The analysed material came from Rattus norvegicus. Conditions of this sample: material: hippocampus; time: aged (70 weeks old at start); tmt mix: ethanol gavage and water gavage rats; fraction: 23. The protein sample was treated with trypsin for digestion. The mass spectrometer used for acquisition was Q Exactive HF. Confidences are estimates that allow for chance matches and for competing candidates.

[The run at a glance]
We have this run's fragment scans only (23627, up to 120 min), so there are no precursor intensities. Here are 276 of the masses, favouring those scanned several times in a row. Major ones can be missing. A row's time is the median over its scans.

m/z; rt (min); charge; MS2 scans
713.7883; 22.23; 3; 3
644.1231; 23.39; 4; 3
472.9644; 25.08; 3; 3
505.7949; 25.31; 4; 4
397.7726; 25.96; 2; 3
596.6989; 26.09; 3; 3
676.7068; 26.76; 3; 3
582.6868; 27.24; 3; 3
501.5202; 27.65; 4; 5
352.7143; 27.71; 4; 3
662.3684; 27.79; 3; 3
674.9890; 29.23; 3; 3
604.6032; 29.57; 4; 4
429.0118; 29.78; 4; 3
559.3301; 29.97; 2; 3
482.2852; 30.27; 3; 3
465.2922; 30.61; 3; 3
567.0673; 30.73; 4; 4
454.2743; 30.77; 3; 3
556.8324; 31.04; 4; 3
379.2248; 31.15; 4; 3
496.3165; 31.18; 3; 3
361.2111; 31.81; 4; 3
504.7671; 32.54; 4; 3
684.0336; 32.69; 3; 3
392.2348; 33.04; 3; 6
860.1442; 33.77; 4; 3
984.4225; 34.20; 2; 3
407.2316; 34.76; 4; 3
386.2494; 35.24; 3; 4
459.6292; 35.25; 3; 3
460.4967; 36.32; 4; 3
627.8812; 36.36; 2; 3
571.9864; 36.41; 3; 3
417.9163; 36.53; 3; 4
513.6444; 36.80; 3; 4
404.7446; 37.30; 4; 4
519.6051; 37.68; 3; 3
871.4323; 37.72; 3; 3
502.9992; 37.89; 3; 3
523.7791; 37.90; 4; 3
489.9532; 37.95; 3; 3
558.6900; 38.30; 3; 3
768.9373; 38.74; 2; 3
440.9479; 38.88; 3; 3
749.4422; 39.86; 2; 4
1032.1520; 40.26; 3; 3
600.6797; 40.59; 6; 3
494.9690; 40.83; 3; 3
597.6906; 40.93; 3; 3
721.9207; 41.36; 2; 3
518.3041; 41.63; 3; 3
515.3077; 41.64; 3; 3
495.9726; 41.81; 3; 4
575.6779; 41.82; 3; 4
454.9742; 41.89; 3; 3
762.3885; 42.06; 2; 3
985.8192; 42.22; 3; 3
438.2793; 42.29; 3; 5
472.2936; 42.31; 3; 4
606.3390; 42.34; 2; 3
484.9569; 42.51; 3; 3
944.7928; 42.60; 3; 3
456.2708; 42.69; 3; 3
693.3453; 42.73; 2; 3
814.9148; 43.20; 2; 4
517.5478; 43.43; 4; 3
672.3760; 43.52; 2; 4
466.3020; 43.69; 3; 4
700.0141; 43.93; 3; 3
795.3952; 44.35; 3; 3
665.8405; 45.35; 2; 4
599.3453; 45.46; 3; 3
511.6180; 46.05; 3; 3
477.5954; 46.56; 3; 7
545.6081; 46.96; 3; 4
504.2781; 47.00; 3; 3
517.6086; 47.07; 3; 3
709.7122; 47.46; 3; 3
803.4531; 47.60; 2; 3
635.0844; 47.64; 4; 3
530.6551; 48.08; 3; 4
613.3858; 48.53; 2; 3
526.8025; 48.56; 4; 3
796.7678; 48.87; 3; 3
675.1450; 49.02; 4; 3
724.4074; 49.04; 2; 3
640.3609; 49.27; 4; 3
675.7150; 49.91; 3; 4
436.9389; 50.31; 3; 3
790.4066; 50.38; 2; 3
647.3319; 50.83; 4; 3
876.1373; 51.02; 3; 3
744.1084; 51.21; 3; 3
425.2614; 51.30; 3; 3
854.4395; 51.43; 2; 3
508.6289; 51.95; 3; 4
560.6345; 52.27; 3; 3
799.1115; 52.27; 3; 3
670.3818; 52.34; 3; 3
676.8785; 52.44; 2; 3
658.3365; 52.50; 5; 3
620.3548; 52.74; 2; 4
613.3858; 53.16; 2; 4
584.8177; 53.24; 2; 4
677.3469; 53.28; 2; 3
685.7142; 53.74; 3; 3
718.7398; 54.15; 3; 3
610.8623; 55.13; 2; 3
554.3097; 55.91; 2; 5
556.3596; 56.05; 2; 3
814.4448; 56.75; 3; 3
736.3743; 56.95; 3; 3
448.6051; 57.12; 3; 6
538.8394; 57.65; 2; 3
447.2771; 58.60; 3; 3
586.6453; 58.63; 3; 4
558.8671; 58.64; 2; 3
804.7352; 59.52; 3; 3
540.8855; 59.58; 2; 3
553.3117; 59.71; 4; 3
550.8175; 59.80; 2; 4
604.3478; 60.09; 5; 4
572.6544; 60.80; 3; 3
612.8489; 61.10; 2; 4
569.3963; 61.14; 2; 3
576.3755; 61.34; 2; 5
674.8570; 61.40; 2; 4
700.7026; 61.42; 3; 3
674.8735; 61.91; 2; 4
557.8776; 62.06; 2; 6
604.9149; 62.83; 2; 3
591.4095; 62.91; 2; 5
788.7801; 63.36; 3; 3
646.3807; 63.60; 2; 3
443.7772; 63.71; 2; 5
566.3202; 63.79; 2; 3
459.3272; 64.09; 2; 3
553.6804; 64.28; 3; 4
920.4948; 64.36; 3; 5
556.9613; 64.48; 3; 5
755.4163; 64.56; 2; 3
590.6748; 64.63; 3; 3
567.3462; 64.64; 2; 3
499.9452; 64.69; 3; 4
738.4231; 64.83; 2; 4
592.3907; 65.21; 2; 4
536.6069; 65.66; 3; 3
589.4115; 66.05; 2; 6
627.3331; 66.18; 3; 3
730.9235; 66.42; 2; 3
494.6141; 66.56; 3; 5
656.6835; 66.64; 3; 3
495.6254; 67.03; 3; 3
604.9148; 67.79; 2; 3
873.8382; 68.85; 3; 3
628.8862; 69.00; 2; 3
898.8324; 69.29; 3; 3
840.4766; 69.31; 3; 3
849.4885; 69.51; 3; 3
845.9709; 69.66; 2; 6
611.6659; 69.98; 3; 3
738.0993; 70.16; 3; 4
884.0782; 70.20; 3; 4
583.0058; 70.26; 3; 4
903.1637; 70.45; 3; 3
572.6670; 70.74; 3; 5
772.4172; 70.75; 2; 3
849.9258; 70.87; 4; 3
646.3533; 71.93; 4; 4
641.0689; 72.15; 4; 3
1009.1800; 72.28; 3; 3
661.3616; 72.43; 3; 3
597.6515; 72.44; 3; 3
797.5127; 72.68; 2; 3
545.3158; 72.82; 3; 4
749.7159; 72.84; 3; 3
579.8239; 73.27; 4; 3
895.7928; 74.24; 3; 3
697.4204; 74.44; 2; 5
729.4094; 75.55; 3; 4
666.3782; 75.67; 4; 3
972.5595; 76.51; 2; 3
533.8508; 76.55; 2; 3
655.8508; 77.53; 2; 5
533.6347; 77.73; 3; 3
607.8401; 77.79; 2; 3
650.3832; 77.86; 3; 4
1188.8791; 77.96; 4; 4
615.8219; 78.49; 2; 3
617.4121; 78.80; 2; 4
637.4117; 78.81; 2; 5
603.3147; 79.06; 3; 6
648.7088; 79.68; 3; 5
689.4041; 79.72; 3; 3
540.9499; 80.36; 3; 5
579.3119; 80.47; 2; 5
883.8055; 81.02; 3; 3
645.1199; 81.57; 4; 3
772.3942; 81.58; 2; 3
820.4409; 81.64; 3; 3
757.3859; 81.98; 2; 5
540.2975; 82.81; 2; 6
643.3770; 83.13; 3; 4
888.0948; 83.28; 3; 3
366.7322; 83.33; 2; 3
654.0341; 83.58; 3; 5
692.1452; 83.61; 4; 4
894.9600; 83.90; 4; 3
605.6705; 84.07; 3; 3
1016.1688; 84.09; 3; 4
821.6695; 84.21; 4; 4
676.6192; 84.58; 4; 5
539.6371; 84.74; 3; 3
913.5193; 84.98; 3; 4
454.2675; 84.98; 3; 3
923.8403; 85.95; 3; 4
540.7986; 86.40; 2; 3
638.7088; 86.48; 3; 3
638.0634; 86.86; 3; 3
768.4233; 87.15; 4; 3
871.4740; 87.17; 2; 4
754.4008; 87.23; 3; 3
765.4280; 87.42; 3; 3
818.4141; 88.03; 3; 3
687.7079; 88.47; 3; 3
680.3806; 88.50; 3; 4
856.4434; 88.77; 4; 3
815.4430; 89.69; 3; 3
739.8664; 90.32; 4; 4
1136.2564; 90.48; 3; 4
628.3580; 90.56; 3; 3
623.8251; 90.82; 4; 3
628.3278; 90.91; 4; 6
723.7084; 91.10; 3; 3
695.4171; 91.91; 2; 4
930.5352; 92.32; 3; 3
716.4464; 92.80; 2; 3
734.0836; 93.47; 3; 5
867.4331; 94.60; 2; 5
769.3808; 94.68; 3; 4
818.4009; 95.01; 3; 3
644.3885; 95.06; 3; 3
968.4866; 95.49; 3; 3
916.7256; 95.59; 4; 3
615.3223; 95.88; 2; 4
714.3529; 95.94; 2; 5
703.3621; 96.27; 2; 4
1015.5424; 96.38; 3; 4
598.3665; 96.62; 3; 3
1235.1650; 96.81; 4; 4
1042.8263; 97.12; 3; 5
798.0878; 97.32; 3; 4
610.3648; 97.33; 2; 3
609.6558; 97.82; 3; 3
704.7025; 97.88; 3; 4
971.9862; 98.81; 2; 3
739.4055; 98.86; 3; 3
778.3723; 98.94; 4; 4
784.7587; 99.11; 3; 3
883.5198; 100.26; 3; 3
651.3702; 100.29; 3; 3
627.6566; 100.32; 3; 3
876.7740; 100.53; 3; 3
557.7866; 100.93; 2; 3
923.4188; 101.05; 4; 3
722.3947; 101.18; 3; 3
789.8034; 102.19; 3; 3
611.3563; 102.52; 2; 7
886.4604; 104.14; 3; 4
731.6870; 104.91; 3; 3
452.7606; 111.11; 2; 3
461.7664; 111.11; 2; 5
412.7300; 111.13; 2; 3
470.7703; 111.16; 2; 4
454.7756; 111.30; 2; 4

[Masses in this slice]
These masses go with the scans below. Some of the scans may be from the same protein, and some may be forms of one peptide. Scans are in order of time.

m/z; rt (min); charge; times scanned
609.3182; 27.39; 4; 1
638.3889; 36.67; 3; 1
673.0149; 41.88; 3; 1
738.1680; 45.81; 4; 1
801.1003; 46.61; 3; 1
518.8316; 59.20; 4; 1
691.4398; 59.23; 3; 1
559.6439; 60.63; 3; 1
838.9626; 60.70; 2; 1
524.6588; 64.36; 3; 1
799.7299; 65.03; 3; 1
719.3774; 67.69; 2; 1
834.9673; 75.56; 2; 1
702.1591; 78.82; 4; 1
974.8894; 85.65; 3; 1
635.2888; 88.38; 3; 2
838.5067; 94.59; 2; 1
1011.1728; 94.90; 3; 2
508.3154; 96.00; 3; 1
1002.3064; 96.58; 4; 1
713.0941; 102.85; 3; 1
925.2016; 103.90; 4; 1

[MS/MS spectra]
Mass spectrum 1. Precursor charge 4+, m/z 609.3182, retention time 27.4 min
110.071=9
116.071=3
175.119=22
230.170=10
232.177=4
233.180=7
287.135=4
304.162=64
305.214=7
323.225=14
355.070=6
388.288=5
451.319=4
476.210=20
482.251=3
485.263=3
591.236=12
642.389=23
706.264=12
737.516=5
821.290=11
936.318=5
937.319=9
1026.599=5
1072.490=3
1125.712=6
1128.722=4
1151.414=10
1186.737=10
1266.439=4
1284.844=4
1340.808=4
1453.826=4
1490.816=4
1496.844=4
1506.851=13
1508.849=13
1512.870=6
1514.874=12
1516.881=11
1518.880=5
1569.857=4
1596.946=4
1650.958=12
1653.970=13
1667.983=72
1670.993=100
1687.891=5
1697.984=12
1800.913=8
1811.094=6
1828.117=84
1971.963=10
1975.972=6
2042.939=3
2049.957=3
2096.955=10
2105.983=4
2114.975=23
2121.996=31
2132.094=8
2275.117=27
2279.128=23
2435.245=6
Sequence: [+304.2071]-K[+304.2071]K[+304.2071]DVDDDDDGDER
Confidence in the match: 99%
Protein: ATP-binding cassette sub-family F member 1 (Abcf1, Q6MG08)
Annotated peaks: 304.162 is y2, 175.119 is y1, 476.210 is y4, 591.236 is y5, 706.264 is y6, 821.290 is y7, 305.214 is cleaved tag, 737.516 is b1, 936.318 is y8, 1284.844 is b3, 1596.946 is b6-NH3, 287.135 is y2-NH3

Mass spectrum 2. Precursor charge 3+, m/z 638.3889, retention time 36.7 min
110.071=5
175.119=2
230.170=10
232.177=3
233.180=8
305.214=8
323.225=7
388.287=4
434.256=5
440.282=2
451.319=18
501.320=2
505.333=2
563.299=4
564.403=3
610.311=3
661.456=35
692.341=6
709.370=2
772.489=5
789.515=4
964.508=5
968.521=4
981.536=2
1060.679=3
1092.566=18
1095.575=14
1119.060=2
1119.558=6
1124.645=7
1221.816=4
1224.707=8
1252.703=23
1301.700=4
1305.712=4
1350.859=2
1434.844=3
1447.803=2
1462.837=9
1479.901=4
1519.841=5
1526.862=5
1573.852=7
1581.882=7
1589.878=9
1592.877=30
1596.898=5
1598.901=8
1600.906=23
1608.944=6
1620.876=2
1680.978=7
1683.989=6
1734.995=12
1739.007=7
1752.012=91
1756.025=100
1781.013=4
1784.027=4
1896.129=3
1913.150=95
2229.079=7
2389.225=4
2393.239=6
Sequence: [+304.2071]-EEEK[+304.2071]QPLK[+304.2071]
Confidence in the match: 99%
Protein: Small G protein signaling modulator 3 (Sgsm3, Q6P6R7)
Annotated peaks: 1913.150 is p, 661.456 is y3, 1252.703 is b5, 451.319 is y1, 1462.837 is b7, 1224.707 is a5, 305.214 is cleaved tag, 1124.645 is b4, 692.341 is b3, 434.256 is b1, 772.489 is y4-NH3, 789.515 is y4, 1479.901 is y7, 563.299 is b2, 1221.816 is y5, 564.403 is y2, 1434.844 is a7, 1350.859 is y6

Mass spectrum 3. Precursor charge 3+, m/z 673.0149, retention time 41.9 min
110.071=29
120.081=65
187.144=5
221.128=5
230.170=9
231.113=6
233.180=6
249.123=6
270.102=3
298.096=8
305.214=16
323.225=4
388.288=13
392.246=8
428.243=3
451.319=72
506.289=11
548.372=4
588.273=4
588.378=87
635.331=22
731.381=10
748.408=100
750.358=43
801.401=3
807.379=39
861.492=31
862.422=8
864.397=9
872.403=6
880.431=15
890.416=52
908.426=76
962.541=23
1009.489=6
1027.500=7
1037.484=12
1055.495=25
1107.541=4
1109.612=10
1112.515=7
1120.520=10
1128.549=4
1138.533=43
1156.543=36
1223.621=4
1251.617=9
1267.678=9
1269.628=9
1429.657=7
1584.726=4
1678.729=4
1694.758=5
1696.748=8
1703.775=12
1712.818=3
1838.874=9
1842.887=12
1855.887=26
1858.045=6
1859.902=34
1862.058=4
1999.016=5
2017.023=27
Sequence: [+304.2071]-SNEDGTFTIC[+57.0215]HK[+304.2071]
Confidence in the match: 99%
Protein: Copine-5 (Cpne5, A0A8I6A0U5)
Annotated peaks: 748.408 is y3, 588.378 is y2, 908.426 is b6, 451.319 is y1, 120.081 is F immonium, 890.416 is b6-H2O, 1138.533 is b8-H2O, 750.358 is b4, 807.379 is b5, 1156.543 is b8, 861.492 is y4, 110.071 is H immonium, 2017.023 is p, 1055.495 is b7, 962.541 is y5, 635.331 is b3, 305.214 is cleaved tag, 880.431 is a6, 1037.484 is b7-H2O, 506.289 is b2, 1109.612 is y6, 731.381 is y3-NH3, 1267.678 is y8, 1251.617 is b9-H2O, 1269.628 is b9, 298.096 is int C[+57.0215]H, 392.246 is b1, 1429.657 is b10, 1027.500 is a7, 231.113 is int TF-H2O, 249.123 is int TF, 221.128 is int TF-CO, 1128.549 is a8, 270.102 is int C[+57.0215]H-CO

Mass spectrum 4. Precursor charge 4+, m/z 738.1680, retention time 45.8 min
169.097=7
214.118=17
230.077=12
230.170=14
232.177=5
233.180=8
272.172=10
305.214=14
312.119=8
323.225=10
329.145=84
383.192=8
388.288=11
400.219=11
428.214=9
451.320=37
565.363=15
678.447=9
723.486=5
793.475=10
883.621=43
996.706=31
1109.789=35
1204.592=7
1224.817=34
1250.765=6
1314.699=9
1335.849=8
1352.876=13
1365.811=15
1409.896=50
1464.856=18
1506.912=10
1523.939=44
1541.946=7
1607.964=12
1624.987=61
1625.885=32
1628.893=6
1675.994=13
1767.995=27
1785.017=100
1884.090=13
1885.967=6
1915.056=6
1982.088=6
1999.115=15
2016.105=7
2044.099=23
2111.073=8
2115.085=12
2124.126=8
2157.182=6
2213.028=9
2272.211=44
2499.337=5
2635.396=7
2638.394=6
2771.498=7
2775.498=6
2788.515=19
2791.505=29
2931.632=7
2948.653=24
Sequence: [+304.2071]-QK[+304.2071]K[+304.2071]EDEDEELDLNK[+304.2071]
Confidence in the match: 99%
Protein: Wings apart-like protein homolog (Wapl, D4ADT3)
Annotated peaks: 1409.896 is b4-NH3, 2272.211 is b11, 1523.939 is b5-H2O, 451.320 is y1, 1767.995 is b7-H2O, 2044.099 is b9, 565.363 is y2, 305.214 is cleaved tag, 793.475 is y4, 678.447 is y3, 2016.105 is a9, 1541.946 is b5, 1915.056 is b8, 2157.182 is b10, 2499.337 is b13

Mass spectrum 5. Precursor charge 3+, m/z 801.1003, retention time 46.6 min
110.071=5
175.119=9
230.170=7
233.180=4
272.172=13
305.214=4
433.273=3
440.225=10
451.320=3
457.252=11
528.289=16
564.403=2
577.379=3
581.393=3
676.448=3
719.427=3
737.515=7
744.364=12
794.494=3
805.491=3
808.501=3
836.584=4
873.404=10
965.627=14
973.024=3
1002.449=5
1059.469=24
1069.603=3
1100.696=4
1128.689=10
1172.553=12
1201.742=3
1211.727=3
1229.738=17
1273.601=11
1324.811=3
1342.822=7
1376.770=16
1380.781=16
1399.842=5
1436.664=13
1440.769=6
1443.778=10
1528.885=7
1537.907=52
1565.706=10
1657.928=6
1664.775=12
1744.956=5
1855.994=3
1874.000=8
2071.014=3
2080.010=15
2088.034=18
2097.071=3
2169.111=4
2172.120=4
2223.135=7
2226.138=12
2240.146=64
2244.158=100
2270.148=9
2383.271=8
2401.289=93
Sequence: [+304.2071]-K[+304.2071]VEYTLGEESEAPGQR
Confidence in the match: 99%
Protein: Eukaryotic translation initiation factor 4 gamma 1 (Eif4g1, D3ZU13)
Annotated peaks: 2401.289 is p, 1059.469 is y10, 1229.738 is b5, 528.289 is y5, 965.627 is b3, 1436.664 is y13, 744.364 is y7, 1172.553 is y11, 1664.775 is y15, 1273.601 is y12, 457.252 is y4, 1565.706 is y14, 440.225 is y4-NH3, 873.404 is y8, 1128.689 is b4, 175.119 is y1, 1874.000 is b11, 1528.885 is b8, 1342.822 is b6, 737.515 is b1, 1657.928 is b9, 1399.842 is b7, 1744.956 is b10, 1002.449 is y9, 836.584 is b2, 1100.696 is a4, 305.214 is cleaved tag, 1855.994 is b11-H2O, 1201.742 is a5, 1211.727 is b5-H2O, 1324.811 is b6-H2O, 973.024 is b12++

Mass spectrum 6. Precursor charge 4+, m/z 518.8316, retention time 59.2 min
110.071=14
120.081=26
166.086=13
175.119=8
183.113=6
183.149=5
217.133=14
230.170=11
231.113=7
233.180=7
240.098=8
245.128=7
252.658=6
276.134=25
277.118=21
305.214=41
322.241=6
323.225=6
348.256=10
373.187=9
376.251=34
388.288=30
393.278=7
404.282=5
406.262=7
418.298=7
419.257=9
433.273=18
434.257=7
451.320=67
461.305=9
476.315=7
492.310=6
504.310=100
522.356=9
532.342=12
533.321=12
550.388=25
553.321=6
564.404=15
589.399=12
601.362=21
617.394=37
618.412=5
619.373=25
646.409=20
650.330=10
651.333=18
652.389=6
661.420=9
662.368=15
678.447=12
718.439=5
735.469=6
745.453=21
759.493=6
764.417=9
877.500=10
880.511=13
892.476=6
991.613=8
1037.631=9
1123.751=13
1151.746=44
Sequence: [+304.2071]-AGVSVK[+304.2071]PFQVK[+304.2071]
Confidence in the match: 99%
Protein: DNA topoisomerase 2 (Top2b, A0A8I5Y7L4)
Annotated peaks: 451.320 is y1, 305.214 is cleaved tag, 376.251 is b1, 120.081 is F immonium, 550.388 is y2, 619.373 is b4, 601.362 is b4-H2O, 433.273 is b2, 678.447 is y3, 532.342 is b3, 348.256 is a1, 661.420 is y3-NH3, 373.187 is int PFQ, 718.439 is b5

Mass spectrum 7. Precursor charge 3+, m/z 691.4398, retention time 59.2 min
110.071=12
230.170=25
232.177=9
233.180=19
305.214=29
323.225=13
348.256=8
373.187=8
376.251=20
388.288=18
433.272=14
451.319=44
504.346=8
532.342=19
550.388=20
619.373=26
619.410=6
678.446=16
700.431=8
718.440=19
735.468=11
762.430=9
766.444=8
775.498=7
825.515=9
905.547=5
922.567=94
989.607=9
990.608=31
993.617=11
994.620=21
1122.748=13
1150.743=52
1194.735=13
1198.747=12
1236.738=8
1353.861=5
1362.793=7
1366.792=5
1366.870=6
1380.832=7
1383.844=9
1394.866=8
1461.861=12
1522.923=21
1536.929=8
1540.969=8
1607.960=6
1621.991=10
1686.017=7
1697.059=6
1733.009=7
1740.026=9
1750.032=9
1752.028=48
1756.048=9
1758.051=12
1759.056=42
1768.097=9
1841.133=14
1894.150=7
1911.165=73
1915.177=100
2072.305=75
Same neutral mass as scan 6, at another charge and at about the same time. Shared peaks include scan 6's b1, b2, b3, b4, b5, y1, y2 and y3.
Sequence: [+304.2071]-AGVSVK[+304.2071]PFQVK[+304.2071]
Confidence in the match: 99%
Protein: DNA topoisomerase 2 (Top2b, A0A8I5Y7L4)
Annotated peaks: 922.567 is y5, 2072.305 is p, 1150.743 is b6, 451.319 is y1, 305.214 is cleaved tag, 619.373 is b4, 1522.923 is b9, 550.388 is y2, 376.251 is b1, 532.342 is b3, 718.440 is b5, 678.446 is y3, 433.272 is b2, 1122.748 is a6, 1621.991 is b10, 825.515 is y4, 373.187 is int PFQ, 1394.866 is b8, 348.256 is a1, 504.346 is a3, 700.431 is b5-H2O, 1540.969 is y8, 1697.059 is y10, 619.410 is int SVK[+304.2071], 1366.870 is a8, 905.547 is y5-NH3

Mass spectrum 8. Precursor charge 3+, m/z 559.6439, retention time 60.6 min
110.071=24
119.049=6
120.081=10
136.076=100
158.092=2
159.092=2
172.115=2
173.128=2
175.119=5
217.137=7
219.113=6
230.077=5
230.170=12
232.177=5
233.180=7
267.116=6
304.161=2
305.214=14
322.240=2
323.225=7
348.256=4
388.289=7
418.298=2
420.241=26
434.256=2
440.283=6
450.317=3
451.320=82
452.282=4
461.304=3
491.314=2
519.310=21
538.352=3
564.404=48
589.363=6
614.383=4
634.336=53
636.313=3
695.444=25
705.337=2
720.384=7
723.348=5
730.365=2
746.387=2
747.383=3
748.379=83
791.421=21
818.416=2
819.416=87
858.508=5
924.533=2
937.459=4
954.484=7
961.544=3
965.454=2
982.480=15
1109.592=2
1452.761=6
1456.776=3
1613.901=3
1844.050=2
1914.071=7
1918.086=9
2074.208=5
Sequence: [+304.2071]-DVDNAYMIK[+304.2071]
Confidence in the match: 99%
Protein: Keratin, type II cytoskeletal 2 epidermal (KRT2, P35908, Homo sapiens) (or a close relative), a common contaminant
Annotated peaks: 136.076 is Y immonium, 819.416 is b5, 748.379 is b4, 451.320 is y1, 634.336 is b3, 564.404 is y2, 420.241 is b1, 695.444 is y3, 791.421 is a5, 519.310 is b2, 982.480 is b6, 305.214 is cleaved tag, 720.384 is a4, 954.484 is a6, 230.077 is int DN, 858.508 is y4, 965.454 is b6-NH3, 730.365 is b4-H2O, 491.314 is a2

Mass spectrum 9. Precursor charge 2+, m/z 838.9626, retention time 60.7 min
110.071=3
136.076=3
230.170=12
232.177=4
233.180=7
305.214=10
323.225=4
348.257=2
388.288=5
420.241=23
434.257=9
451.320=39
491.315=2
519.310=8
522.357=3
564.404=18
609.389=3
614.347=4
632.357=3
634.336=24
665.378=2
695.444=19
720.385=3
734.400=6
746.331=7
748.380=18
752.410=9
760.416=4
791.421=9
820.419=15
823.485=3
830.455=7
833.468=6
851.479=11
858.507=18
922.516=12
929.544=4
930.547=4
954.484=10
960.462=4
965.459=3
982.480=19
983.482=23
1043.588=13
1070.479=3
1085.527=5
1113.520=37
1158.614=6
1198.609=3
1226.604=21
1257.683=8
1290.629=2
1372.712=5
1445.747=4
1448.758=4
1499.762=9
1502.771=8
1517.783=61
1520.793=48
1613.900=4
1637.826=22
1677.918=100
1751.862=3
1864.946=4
The same neutral mass as scan 8, in a different charge state and at about the same time. The peaks in common include scan 8's b2, b3, b4, b6, y1, y2, y3 and y4.
Sequence: [+304.2071]-DVDNAYMIK[+304.2071]
Confidence in the match: 99%
Protein: Keratin, type II cytoskeletal 2 epidermal (KRT2, P35908, Homo sapiens) (or a close relative), a common contaminant
Annotated peaks: 451.320 is y1, 1113.520 is b7, 634.336 is b3, 420.241 is b1, 983.482 is b6 isotope, 1226.604 is b8, 695.444 is y3, 982.480 is b6, 564.404 is y2, 748.380 is b4, 858.507 is y4, 1043.588 is y6, 305.214 is cleaved tag, 954.484 is a6, 519.310 is b2, 1257.683 is y8, 830.455 is p-NH3++, 1158.614 is y7, 1085.527 is a7, 930.547 is y5 isotope, 929.544 is y5, 136.076 is Y immonium, 1198.609 is a8, 720.385 is a4, 965.459 is b6-NH3, 491.315 is a2

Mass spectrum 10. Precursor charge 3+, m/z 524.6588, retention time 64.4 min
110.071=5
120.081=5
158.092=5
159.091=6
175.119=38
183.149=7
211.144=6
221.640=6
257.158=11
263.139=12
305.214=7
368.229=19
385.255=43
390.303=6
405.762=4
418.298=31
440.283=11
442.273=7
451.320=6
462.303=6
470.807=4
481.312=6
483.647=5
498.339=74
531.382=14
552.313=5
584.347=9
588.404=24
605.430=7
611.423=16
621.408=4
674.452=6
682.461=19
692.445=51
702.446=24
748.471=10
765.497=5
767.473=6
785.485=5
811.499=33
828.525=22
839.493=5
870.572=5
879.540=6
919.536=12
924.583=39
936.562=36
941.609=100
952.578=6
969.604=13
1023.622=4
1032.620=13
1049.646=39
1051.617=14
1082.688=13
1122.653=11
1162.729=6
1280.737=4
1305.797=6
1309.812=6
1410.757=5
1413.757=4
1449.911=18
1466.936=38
Sequence: no confident match

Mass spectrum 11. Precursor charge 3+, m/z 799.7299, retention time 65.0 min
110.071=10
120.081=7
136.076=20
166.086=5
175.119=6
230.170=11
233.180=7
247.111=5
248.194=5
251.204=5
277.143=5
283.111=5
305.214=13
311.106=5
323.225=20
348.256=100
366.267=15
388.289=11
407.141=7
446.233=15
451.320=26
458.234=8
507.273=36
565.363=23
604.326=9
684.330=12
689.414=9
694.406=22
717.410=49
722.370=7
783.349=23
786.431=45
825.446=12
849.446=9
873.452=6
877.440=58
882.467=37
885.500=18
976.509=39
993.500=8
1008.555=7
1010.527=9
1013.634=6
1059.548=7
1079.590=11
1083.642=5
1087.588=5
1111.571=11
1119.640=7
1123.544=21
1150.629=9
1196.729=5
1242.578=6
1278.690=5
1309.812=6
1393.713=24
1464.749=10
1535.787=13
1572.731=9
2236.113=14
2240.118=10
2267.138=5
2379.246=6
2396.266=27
Sequence: [+304.2071]-SDPLC[+57.0215]VM[+15.9949]YTQGMENK[+304.2071]
Confidence in the match: 99%
Protein: Copine-5 (Cpne5, A0A8I6A0U5)
Annotated peaks: 877.440 is b5, 717.410 is b4, 976.509 is b6, 882.467 is y5, 507.273 is b2, 451.320 is y1, 565.363 is y2, 694.406 is y3, 1123.544 is b7, 136.076 is Y immonium, 305.214 is cleaved tag, 825.446 is y4, 1111.571 is y7, 849.446 is a5, 604.326 is b3, 689.414 is a4, 1572.731 is b11, 1010.527 is y6, 993.500 is y6-NH3, 1059.548 is b7-CH4SO, 407.141 is int C[+57.0215]VM[+15.9949], 311.106 is int M[+15.9949]Y, 283.111 is int M[+15.9949]Y-CO, 247.111 is int VM[+15.9949]

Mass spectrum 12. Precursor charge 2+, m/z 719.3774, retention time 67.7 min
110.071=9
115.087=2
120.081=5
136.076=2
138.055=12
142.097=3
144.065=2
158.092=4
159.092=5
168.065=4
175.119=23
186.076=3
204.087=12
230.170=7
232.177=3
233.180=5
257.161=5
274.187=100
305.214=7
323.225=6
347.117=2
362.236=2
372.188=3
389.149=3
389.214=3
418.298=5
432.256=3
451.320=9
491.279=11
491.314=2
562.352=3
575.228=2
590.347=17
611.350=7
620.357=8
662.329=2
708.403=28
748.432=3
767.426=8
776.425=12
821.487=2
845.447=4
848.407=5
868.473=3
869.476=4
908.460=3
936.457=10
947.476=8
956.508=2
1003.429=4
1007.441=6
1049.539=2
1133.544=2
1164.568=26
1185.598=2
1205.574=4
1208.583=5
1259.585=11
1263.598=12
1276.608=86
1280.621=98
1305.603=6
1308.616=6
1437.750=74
Sequence: [+304.2071]-GEVWC[+57.0215]IDVR
Confidence in the match: 99%
Protein: Mitochondrial intermediate peptidase (Mipep, Q01992)
Annotated peaks: 274.187 is y2, 1437.750 is p, 1164.568 is b7, 175.119 is y1, 590.347 is b3, 776.425 is b4, 491.279 is b2, 936.457 is b5, 947.476 is y7, 305.214 is cleaved tag, 257.161 is y2-NH3, 159.092 is W immonium, 848.407 is y6, 158.092 is y1-NH3, 562.352 is a3, 908.460 is a5, 389.149 is int C[+57.0215]ID, 389.214 is y3, 748.432 is a4, 372.188 is y3-NH3, 362.236 is b1, 575.228 is int EVWC[+57.0215], 1049.539 is b6, 662.329 is y5

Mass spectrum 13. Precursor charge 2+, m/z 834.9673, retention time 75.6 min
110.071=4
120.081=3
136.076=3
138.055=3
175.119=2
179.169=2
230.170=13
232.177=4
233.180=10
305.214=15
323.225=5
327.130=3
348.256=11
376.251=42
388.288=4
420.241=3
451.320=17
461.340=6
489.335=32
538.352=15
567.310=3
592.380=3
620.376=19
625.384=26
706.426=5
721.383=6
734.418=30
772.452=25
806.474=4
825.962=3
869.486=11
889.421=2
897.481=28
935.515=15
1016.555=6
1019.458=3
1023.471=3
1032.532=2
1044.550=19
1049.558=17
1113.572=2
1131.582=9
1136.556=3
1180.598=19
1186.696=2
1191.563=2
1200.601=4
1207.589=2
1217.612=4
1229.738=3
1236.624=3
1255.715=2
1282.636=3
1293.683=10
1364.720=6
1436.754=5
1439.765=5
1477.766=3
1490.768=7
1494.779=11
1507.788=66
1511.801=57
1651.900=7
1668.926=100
Sequence: [+304.2071]-AIMNYFSSK[+304.2071]
Confidence in the match: 99%
Protein: Glutathione S-transferase A6 (Gsta6, Q6AXY0)
Annotated peaks: 1668.926 is p, 376.251 is b1, 489.335 is b2, 734.418 is b4, 897.481 is b5, 625.384 is y3, 772.452 is y4, 1044.550 is b6, 1180.598 is y7, 620.376 is b3, 451.320 is y1, 1049.558 is y6, 935.515 is y5, 538.352 is y2, 305.214 is cleaved tag, 869.486 is a5, 348.256 is a1, 1293.683 is y8, 1131.582 is b7, 1016.555 is a6, 461.340 is a2, 706.426 is a4, 1200.601 is b8-H2O, 136.076 is Y immonium, 120.081 is F immonium, 825.962 is p-H2O++, 592.380 is a3, 1032.532 is y6-NH3, 1113.572 is b7-H2O

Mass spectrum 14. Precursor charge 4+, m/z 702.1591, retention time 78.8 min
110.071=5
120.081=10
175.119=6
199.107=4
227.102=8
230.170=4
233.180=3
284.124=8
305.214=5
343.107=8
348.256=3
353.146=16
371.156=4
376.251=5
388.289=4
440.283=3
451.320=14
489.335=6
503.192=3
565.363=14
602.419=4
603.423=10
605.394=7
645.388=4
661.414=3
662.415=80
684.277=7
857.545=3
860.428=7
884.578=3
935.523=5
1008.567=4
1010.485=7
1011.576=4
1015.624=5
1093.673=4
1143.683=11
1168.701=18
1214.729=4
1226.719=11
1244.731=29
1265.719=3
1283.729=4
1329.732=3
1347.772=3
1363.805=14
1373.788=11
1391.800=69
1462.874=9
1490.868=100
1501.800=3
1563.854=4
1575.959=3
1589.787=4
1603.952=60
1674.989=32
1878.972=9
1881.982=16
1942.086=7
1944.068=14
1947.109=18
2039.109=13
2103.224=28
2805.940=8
Sequence: [+304.2071]-K[+304.2071]FMQTFVLAPEGSVPNK[+304.2071]
Confidence in the match: 99%
Protein: G3BP stress granule assembly factor 2 (G3bp2, A0ABK0L449)
Annotated peaks: 1490.868 is b7, 662.415 is y3, 1391.800 is b6, 1603.952 is b8, 1674.989 is b9, 1244.731 is b5, 565.363 is y2, 1363.805 is a6, 451.320 is y1, 1373.788 is b6-H2O, 1226.719 is b5-H2O, 1143.683 is b4, 120.081 is F immonium, 1462.874 is a7, 284.124 is int PEG, 227.102 is int PE, 305.214 is cleaved tag, 1015.624 is b3, 371.156 is int PEGS, 645.388 is y3-NH3, 199.107 is int PE-CO, 1575.959 is a8, 884.578 is b2

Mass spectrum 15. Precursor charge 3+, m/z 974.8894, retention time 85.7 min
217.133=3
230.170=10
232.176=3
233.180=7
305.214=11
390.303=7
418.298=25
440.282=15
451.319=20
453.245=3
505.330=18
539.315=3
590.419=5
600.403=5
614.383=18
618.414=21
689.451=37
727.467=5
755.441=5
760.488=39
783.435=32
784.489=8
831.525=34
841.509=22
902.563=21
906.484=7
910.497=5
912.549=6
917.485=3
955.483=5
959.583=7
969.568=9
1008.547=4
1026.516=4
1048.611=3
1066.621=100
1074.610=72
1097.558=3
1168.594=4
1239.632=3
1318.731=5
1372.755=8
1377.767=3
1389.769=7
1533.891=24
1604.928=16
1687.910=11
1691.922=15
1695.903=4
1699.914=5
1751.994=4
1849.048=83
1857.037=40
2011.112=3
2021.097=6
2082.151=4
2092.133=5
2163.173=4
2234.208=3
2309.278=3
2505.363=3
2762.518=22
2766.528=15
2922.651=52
Sequence: no confident match

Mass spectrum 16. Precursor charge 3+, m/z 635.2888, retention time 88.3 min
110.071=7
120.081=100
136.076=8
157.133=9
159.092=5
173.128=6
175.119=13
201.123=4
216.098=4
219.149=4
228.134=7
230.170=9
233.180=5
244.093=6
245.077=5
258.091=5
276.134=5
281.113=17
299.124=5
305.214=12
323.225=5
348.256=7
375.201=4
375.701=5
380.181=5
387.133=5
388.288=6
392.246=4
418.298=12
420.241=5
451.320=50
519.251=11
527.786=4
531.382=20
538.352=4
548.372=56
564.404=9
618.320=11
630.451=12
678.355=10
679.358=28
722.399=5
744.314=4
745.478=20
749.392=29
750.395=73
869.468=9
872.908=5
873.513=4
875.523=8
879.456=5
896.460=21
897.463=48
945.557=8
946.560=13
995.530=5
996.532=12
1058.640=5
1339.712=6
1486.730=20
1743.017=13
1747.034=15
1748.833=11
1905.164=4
Sequence: [+42.0106]-MEPC[+57.0215]ELQNELVSAEGR
Confidence in the match: 60%
Protein: Guanine nucleotide exchange factor MSS4 (Rabif, Q08326), if the peptide is right
Annotated peaks: 175.119 is y1, 519.251 is y5, 618.320 is y6

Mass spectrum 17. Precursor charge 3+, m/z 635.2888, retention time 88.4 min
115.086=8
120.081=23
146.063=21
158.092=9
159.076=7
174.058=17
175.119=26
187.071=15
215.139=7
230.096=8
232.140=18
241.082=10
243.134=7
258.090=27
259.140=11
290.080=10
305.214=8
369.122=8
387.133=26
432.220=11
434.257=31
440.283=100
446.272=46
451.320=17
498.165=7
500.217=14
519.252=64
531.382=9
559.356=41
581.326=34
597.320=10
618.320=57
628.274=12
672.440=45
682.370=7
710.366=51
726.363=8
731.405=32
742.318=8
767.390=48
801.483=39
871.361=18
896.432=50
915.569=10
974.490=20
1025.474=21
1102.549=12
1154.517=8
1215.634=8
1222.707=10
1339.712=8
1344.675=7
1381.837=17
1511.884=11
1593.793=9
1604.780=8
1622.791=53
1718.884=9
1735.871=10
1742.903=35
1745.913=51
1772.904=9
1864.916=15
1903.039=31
Sequence: [+42.0106]-MEPC[+57.0215]ELQNELVSAEGR
Confidence in the match: 99%
Protein: Guanine nucleotide exchange factor MSS4 (Rabif, Q08326)
Annotated peaks: 519.252 is y5, 618.320 is y6, 731.405 is y7, 387.133 is int EPC[+57.0215], 175.119 is y1, 146.063 is a1, 974.490 is y9, 232.140 is y2, 174.058 is b1, 500.217 is int PC[+57.0215]EL, 628.274 is int PC[+57.0215]ELQ, 1102.549 is y10, 432.220 is y4, 158.092 is y1-NH3, 1215.634 is y11, 369.122 is int EPC[+57.0215]-H2O, 742.318 is int PC[+57.0215]ELQN, 1344.675 is y12

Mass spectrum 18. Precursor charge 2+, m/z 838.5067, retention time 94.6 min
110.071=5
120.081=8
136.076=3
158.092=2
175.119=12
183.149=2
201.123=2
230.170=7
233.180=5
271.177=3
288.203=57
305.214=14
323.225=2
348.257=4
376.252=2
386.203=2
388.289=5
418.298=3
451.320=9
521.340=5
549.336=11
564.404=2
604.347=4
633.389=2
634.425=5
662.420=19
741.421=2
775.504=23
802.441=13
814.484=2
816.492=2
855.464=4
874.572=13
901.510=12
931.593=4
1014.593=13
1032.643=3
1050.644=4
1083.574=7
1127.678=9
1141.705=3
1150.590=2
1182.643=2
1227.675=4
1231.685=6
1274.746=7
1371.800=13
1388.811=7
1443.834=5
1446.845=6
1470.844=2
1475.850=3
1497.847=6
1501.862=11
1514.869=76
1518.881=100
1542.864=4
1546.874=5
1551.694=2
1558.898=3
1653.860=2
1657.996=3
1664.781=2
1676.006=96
Sequence: [+304.2071]-PFLLVGTQIDLR
Confidence in the match: 99%
Protein: Cell division control protein 42 homolog (Cdc42, Q8CFN2)
Annotated peaks: 1676.006 is p, 288.203 is y2, 775.504 is b4, 662.420 is b3, 305.214 is cleaved tag, 1014.593 is y9, 874.572 is b5, 802.441 is y7, 175.119 is y1, 901.510 is y8, 549.336 is b2, 1127.678 is y10, 120.081 is F immonium, 1388.811 is b10, 1274.746 is y11, 634.425 is a3, 521.340 is a2, 931.593 is b6, 1032.643 is b7, 271.177 is y2-NH3, 158.092 is y1-NH3, 386.203 is y3-NH3

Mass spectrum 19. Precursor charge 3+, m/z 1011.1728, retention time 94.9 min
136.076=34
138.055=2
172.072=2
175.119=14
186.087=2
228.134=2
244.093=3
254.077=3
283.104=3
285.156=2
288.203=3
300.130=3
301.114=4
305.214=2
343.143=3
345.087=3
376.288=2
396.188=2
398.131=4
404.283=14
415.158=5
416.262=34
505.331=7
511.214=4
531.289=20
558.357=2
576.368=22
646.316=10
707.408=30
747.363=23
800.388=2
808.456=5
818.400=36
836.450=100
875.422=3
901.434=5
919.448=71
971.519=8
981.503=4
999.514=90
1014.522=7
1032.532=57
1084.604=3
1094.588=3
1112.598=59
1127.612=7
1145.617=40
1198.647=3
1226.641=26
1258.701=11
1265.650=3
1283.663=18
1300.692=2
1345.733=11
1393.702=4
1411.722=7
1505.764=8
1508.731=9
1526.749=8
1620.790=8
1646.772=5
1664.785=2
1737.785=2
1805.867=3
Sequence: [+304.2071]-VTAMEYLNGQDC[+57.0215]SLLLTATDDGAIR
Confidence in the match: 99%
Protein: Regulatory associated protein of MTOR, complex 1 (Rptor, D3ZDU2)
Annotated peaks: 836.450 is b5, 999.514 is b6, 919.448 is y9, 1112.598 is b7, 1032.532 is y10, 1145.617 is y11, 818.400 is y8, 416.262 is y4, 136.076 is Y immonium, 707.408 is b4, 1226.641 is b8, 747.363 is y7, 576.368 is b3, 531.289 is y5, 1283.663 is b9, 404.283 is b1, 175.119 is y1, 1258.701 is y12, 1345.733 is y13, 646.316 is y6, 1508.731 is b11-H2O, 971.519 is a6, 1620.790 is y15, 1505.764 is y14, 1526.749 is b11, 505.331 is b2, 1014.522 is y10-H2O, 1127.612 is y11-H2O, 1411.722 is b10, 415.158 is int NGQD, 901.434 is y9-H2O, 808.456 is a5, 981.503 is b6-H2O, 301.114 is int GQD, 1393.702 is b10-H2O, 300.130 is int NGQ, 1094.588 is b7-H2O, 1265.650 is b9-H2O, 1084.604 is a7, 288.203 is y2, 244.093 is int QD, 1805.867 is y17, 1198.647 is a8, 285.156 is int LNG, 376.288 is a1, 186.087 is int GQ, 800.388 is y8-H2O, 172.072 is int NG, 305.214 is cleaved tag, 228.134 is int LN, 558.357 is b3-H2O

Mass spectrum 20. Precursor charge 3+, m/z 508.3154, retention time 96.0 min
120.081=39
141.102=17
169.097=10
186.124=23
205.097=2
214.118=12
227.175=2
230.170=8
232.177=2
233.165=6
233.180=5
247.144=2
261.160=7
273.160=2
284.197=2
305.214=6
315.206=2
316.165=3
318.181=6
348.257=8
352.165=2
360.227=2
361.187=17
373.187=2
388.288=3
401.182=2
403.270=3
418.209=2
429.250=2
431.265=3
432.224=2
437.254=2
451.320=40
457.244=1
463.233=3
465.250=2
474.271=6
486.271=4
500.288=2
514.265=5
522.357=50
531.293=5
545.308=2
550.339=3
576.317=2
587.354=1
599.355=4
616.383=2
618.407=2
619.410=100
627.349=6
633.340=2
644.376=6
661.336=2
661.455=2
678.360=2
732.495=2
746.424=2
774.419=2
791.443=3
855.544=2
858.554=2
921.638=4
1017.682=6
Sequence: NVFLLGFIPAK[+304.2071]
Confidence in the match: 99%
Protein: Regulator of nonsense transcripts 1 (Upf1, A0A0U1RS25)
Annotated peaks: 619.410 is y3, 522.357 is y2, 451.320 is y1, 120.081 is F immonium, 186.124 is a2, 361.187 is b3, 141.102 is int PA-CO, 214.118 is b2, 169.097 is int PA, 261.160 is int FL, 644.376 is b6, 474.271 is b4, 305.214 is cleaved tag, 318.181 is int LGF, 233.165 is int FL-CO, 627.349 is b6-NH3, 431.265 is int FLLG, 791.443 is b7, 284.197 is int LLG, 616.383 is a6, 774.419 is b7-NH3, 732.495 is y4, 227.175 is int LL, 429.250 is int FIPA, 247.144 is int VF, 360.227 is int VFL, 205.097 is int GF, 587.354 is b5, 457.244 is b4-NH3

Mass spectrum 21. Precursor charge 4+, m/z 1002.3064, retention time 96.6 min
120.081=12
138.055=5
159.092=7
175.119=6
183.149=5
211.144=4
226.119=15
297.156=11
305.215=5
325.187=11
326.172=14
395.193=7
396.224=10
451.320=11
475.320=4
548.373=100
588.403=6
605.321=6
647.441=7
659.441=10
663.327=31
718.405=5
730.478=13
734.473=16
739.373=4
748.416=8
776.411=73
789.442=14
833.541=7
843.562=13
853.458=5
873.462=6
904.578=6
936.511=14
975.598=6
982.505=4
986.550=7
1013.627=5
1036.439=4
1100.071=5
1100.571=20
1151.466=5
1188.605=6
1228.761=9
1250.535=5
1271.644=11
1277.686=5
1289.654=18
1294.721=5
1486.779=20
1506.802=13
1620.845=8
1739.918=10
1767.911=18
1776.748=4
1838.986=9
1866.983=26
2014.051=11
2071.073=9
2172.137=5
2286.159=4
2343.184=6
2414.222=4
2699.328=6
Sequence: [+304.2071]-GGEDLPLDSTPVPAQLSQNLEVAAAPQVAVSVPK[+304.2071]
Confidence in the match: 90%
Protein: Eukaryotic translation initiation factor 4 gamma 1 (Eif4g1, D3ZU13)
Annotated peaks: 548.373 is y2, 776.411 is b5, 663.327 is b4, 1289.654 is b10, 734.473 is y4, 226.119 is int PQ, 326.172 is int DLP, 325.187 is int PQV, 1271.644 is b10-H2O, 451.320 is y1, 297.156 is int PAQ, 396.224 is int VPAQ, 1228.761 is y9, 748.416 is a5, 647.441 is y3, 986.550 is b7, 833.541 is y5, 904.578 is y6, 1188.605 is b9, 873.462 is b6, 183.149 is int LP-CO, 305.215 is cleaved tag, 211.144 is int LP

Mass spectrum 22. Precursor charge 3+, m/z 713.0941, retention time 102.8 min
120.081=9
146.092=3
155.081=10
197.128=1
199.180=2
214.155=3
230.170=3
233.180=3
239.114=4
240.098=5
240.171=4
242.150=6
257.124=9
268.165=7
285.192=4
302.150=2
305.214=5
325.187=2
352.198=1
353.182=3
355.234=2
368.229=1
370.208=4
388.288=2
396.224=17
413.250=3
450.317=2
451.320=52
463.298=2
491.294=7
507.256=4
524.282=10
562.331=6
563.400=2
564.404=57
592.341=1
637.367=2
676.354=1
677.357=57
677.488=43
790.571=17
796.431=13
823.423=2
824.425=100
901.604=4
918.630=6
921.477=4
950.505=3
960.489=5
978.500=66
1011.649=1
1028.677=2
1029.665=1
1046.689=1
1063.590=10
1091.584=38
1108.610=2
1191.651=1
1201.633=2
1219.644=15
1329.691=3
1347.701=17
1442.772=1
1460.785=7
Sequence: [+304.2071]-WADFPGLQQLLLK[+304.2071]
Confidence in the match: 99%
Protein: FRY microtubule binding protein (Fry, A0A096MKB4)
Annotated peaks: 824.425 is b4, 978.500 is b6, 564.404 is y2, 677.357 is b3, 451.320 is y1, 677.488 is y3, 1091.584 is b7, 396.224 is int PGLQ, 790.571 is y4, 1347.701 is b9, 1219.644 is b8, 796.431 is a4, 524.282 is int PGLQQ, 1063.590 is a7, 155.081 is int PG, 120.081 is F immonium, 257.124 is int QQ, 491.294 is b1, 1460.785 is b10, 268.165 is int PGL, 242.150 is int LQ, 918.630 is y5, 562.331 is b2, 960.489 is b6-H2O, 305.214 is cleaved tag, 921.477 is b5, 901.604 is y5-NH3, 370.208 is int LQQ, 214.155 is int LQ-CO, 950.505 is a6, 1329.691 is b9-H2O, 463.298 is a1, 355.234 is int QLL, 637.367 is int PGLQQL, 1201.633 is b8-H2O, 302.150 is int FPG, 1046.689 is y6, 1442.772 is b10-H2O, 1029.665 is y6-NH3, 1191.651 is a8

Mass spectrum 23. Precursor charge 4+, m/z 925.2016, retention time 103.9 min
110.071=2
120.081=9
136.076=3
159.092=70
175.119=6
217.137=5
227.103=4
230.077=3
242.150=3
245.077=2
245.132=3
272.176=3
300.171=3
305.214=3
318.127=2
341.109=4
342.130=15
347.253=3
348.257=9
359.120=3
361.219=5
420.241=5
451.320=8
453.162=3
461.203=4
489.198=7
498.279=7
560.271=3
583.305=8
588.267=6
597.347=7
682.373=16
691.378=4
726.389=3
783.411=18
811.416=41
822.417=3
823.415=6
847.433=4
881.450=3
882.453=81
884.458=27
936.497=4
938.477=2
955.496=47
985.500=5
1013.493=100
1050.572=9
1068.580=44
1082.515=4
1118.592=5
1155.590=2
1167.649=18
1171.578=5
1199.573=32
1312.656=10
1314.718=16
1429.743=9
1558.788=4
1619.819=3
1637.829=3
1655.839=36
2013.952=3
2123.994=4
Sequence: [+304.2071]-DYVEAMWLMLQNDEPEDFVIATGEVHSVR
Confidence in the match: 99%
Protein: GDP-mannose 4,6 dehydratase (Gmds, F7FFK9)
Annotated peaks: 1013.493 is b6, 882.453 is b5, 159.092 is W immonium, 955.496 is y9, 1068.580 is y10, 811.416 is b4, 1655.839 is y15, 1199.573 is b7, 884.458 is y8, 783.411 is y7, 1167.649 is y11, 682.373 is b3, 1314.718 is y12, 342.130 is int DEP, 1312.656 is b8, 1050.572 is y10-H2O, 120.081 is F immonium, 1429.743 is y13, 583.305 is b2, 498.279 is y4, 597.347 is y5, 489.198 is int PEDF, 588.267 is int PEDFV, 175.119 is y1, 217.137 is int LM-CO, 420.241 is b1, 361.219 is y3, 985.500 is a6, 1171.578 is a7, 2123.994 is y19-H2O, 227.103 is int EP, 341.109 is int NDE-H2O, 1558.788 is y14, 272.176 is int WL-CO, 245.132 is int LM, 242.150 is int LQ, 230.077 is int ND, 1637.829 is y15-H2O, 136.076 is Y immonium, 305.214 is cleaved tag, 359.120 is int NDE, 726.389 is y6, 300.171 is int WL, 2013.952 is y18, 110.071 is H immonium, 245.077 is int DE, 318.127 is int MW, 938.477 is y9-NH3

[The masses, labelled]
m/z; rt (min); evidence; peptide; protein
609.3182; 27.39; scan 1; [+304.2071]-K[+304.2071]K[+304.2071]DVDDDDDGDER; Abcf1
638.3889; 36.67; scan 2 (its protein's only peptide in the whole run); [+304.2071]-EEEK[+304.2071]QPLK[+304.2071]; Sgsm3 (rests on one peptide)
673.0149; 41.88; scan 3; [+304.2071]-SNEDGTFTIC[+57.0215]HK[+304.2071]; Cpne5
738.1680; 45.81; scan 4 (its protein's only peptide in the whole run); [+304.2071]-QK[+304.2071]K[+304.2071]EDEDEELDLNK[+304.2071]; Wapl (rests on one peptide)
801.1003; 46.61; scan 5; [+304.2071]-K[+304.2071]VEYTLGEESEAPGQR; Eif4g1
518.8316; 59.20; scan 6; [+304.2071]-AGVSVK[+304.2071]PFQVK[+304.2071]; Top2b
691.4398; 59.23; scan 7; [+304.2071]-AGVSVK[+304.2071]PFQVK[+304.2071]; Top2b
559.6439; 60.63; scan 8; [+304.2071]-DVDNAYMIK[+304.2071]; KRT2 of Homo sapiens (or a close relative), a contaminant
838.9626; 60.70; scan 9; [+304.2071]-DVDNAYMIK[+304.2071]; KRT2 of Homo sapiens (or a close relative), a contaminant
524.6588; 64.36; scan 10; no label; -
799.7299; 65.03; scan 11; [+304.2071]-SDPLC[+57.0215]VM[+15.9949]YTQGMENK[+304.2071]; Cpne5
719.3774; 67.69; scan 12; [+304.2071]-GEVWC[+57.0215]IDVR; Mipep
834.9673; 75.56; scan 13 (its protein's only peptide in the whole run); [+304.2071]-AIMNYFSSK[+304.2071]; Gsta6 (rests on one peptide)
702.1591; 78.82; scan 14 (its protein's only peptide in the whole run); [+304.2071]-K[+304.2071]FMQTFVLAPEGSVPNK[+304.2071]; G3bp2 (rests on one peptide)
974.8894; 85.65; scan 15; no label; -
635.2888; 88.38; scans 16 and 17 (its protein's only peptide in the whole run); [+42.0106]-MEPC[+57.0215]ELQNELVSAEGR; Rabif (rests on one peptide)
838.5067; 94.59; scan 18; [+304.2071]-PFLLVGTQIDLR; Cdc42
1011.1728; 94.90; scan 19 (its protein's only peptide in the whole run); [+304.2071]-VTAMEYLNGQDC[+57.0215]SLLLTATDDGAIR; Rptor (rests on one peptide)
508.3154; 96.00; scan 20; NVFLLGFIPAK[+304.2071]; Upf1
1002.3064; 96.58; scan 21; [+304.2071]-GGEDLPLDSTPVPAQLSQNLEVAAAPQVAVSVPK[+304.2071]; Eif4g1
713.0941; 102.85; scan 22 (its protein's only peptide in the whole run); [+304.2071]-WADFPGLQQLLLK[+304.2071]; Fry (rests on one peptide)
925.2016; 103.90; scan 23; [+304.2071]-DYVEAMWLMLQNDEPEDFVIATGEVHSVR; Gmds

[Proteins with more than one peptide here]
- Scans 3 and 11: 2 peptides of Copine-5 (Cpne5, A0A8I6A0U5). These scans cover residues 43-57 and 223-234 of its 610 residues.
- Scans 5 and 21: 2 peptides of Eukaryotic translation initiation factor 4 gamma 1 (Eif4g1, D3ZU13). These scans cover residues 482-515 and 1420-1435 of its 1599 residues.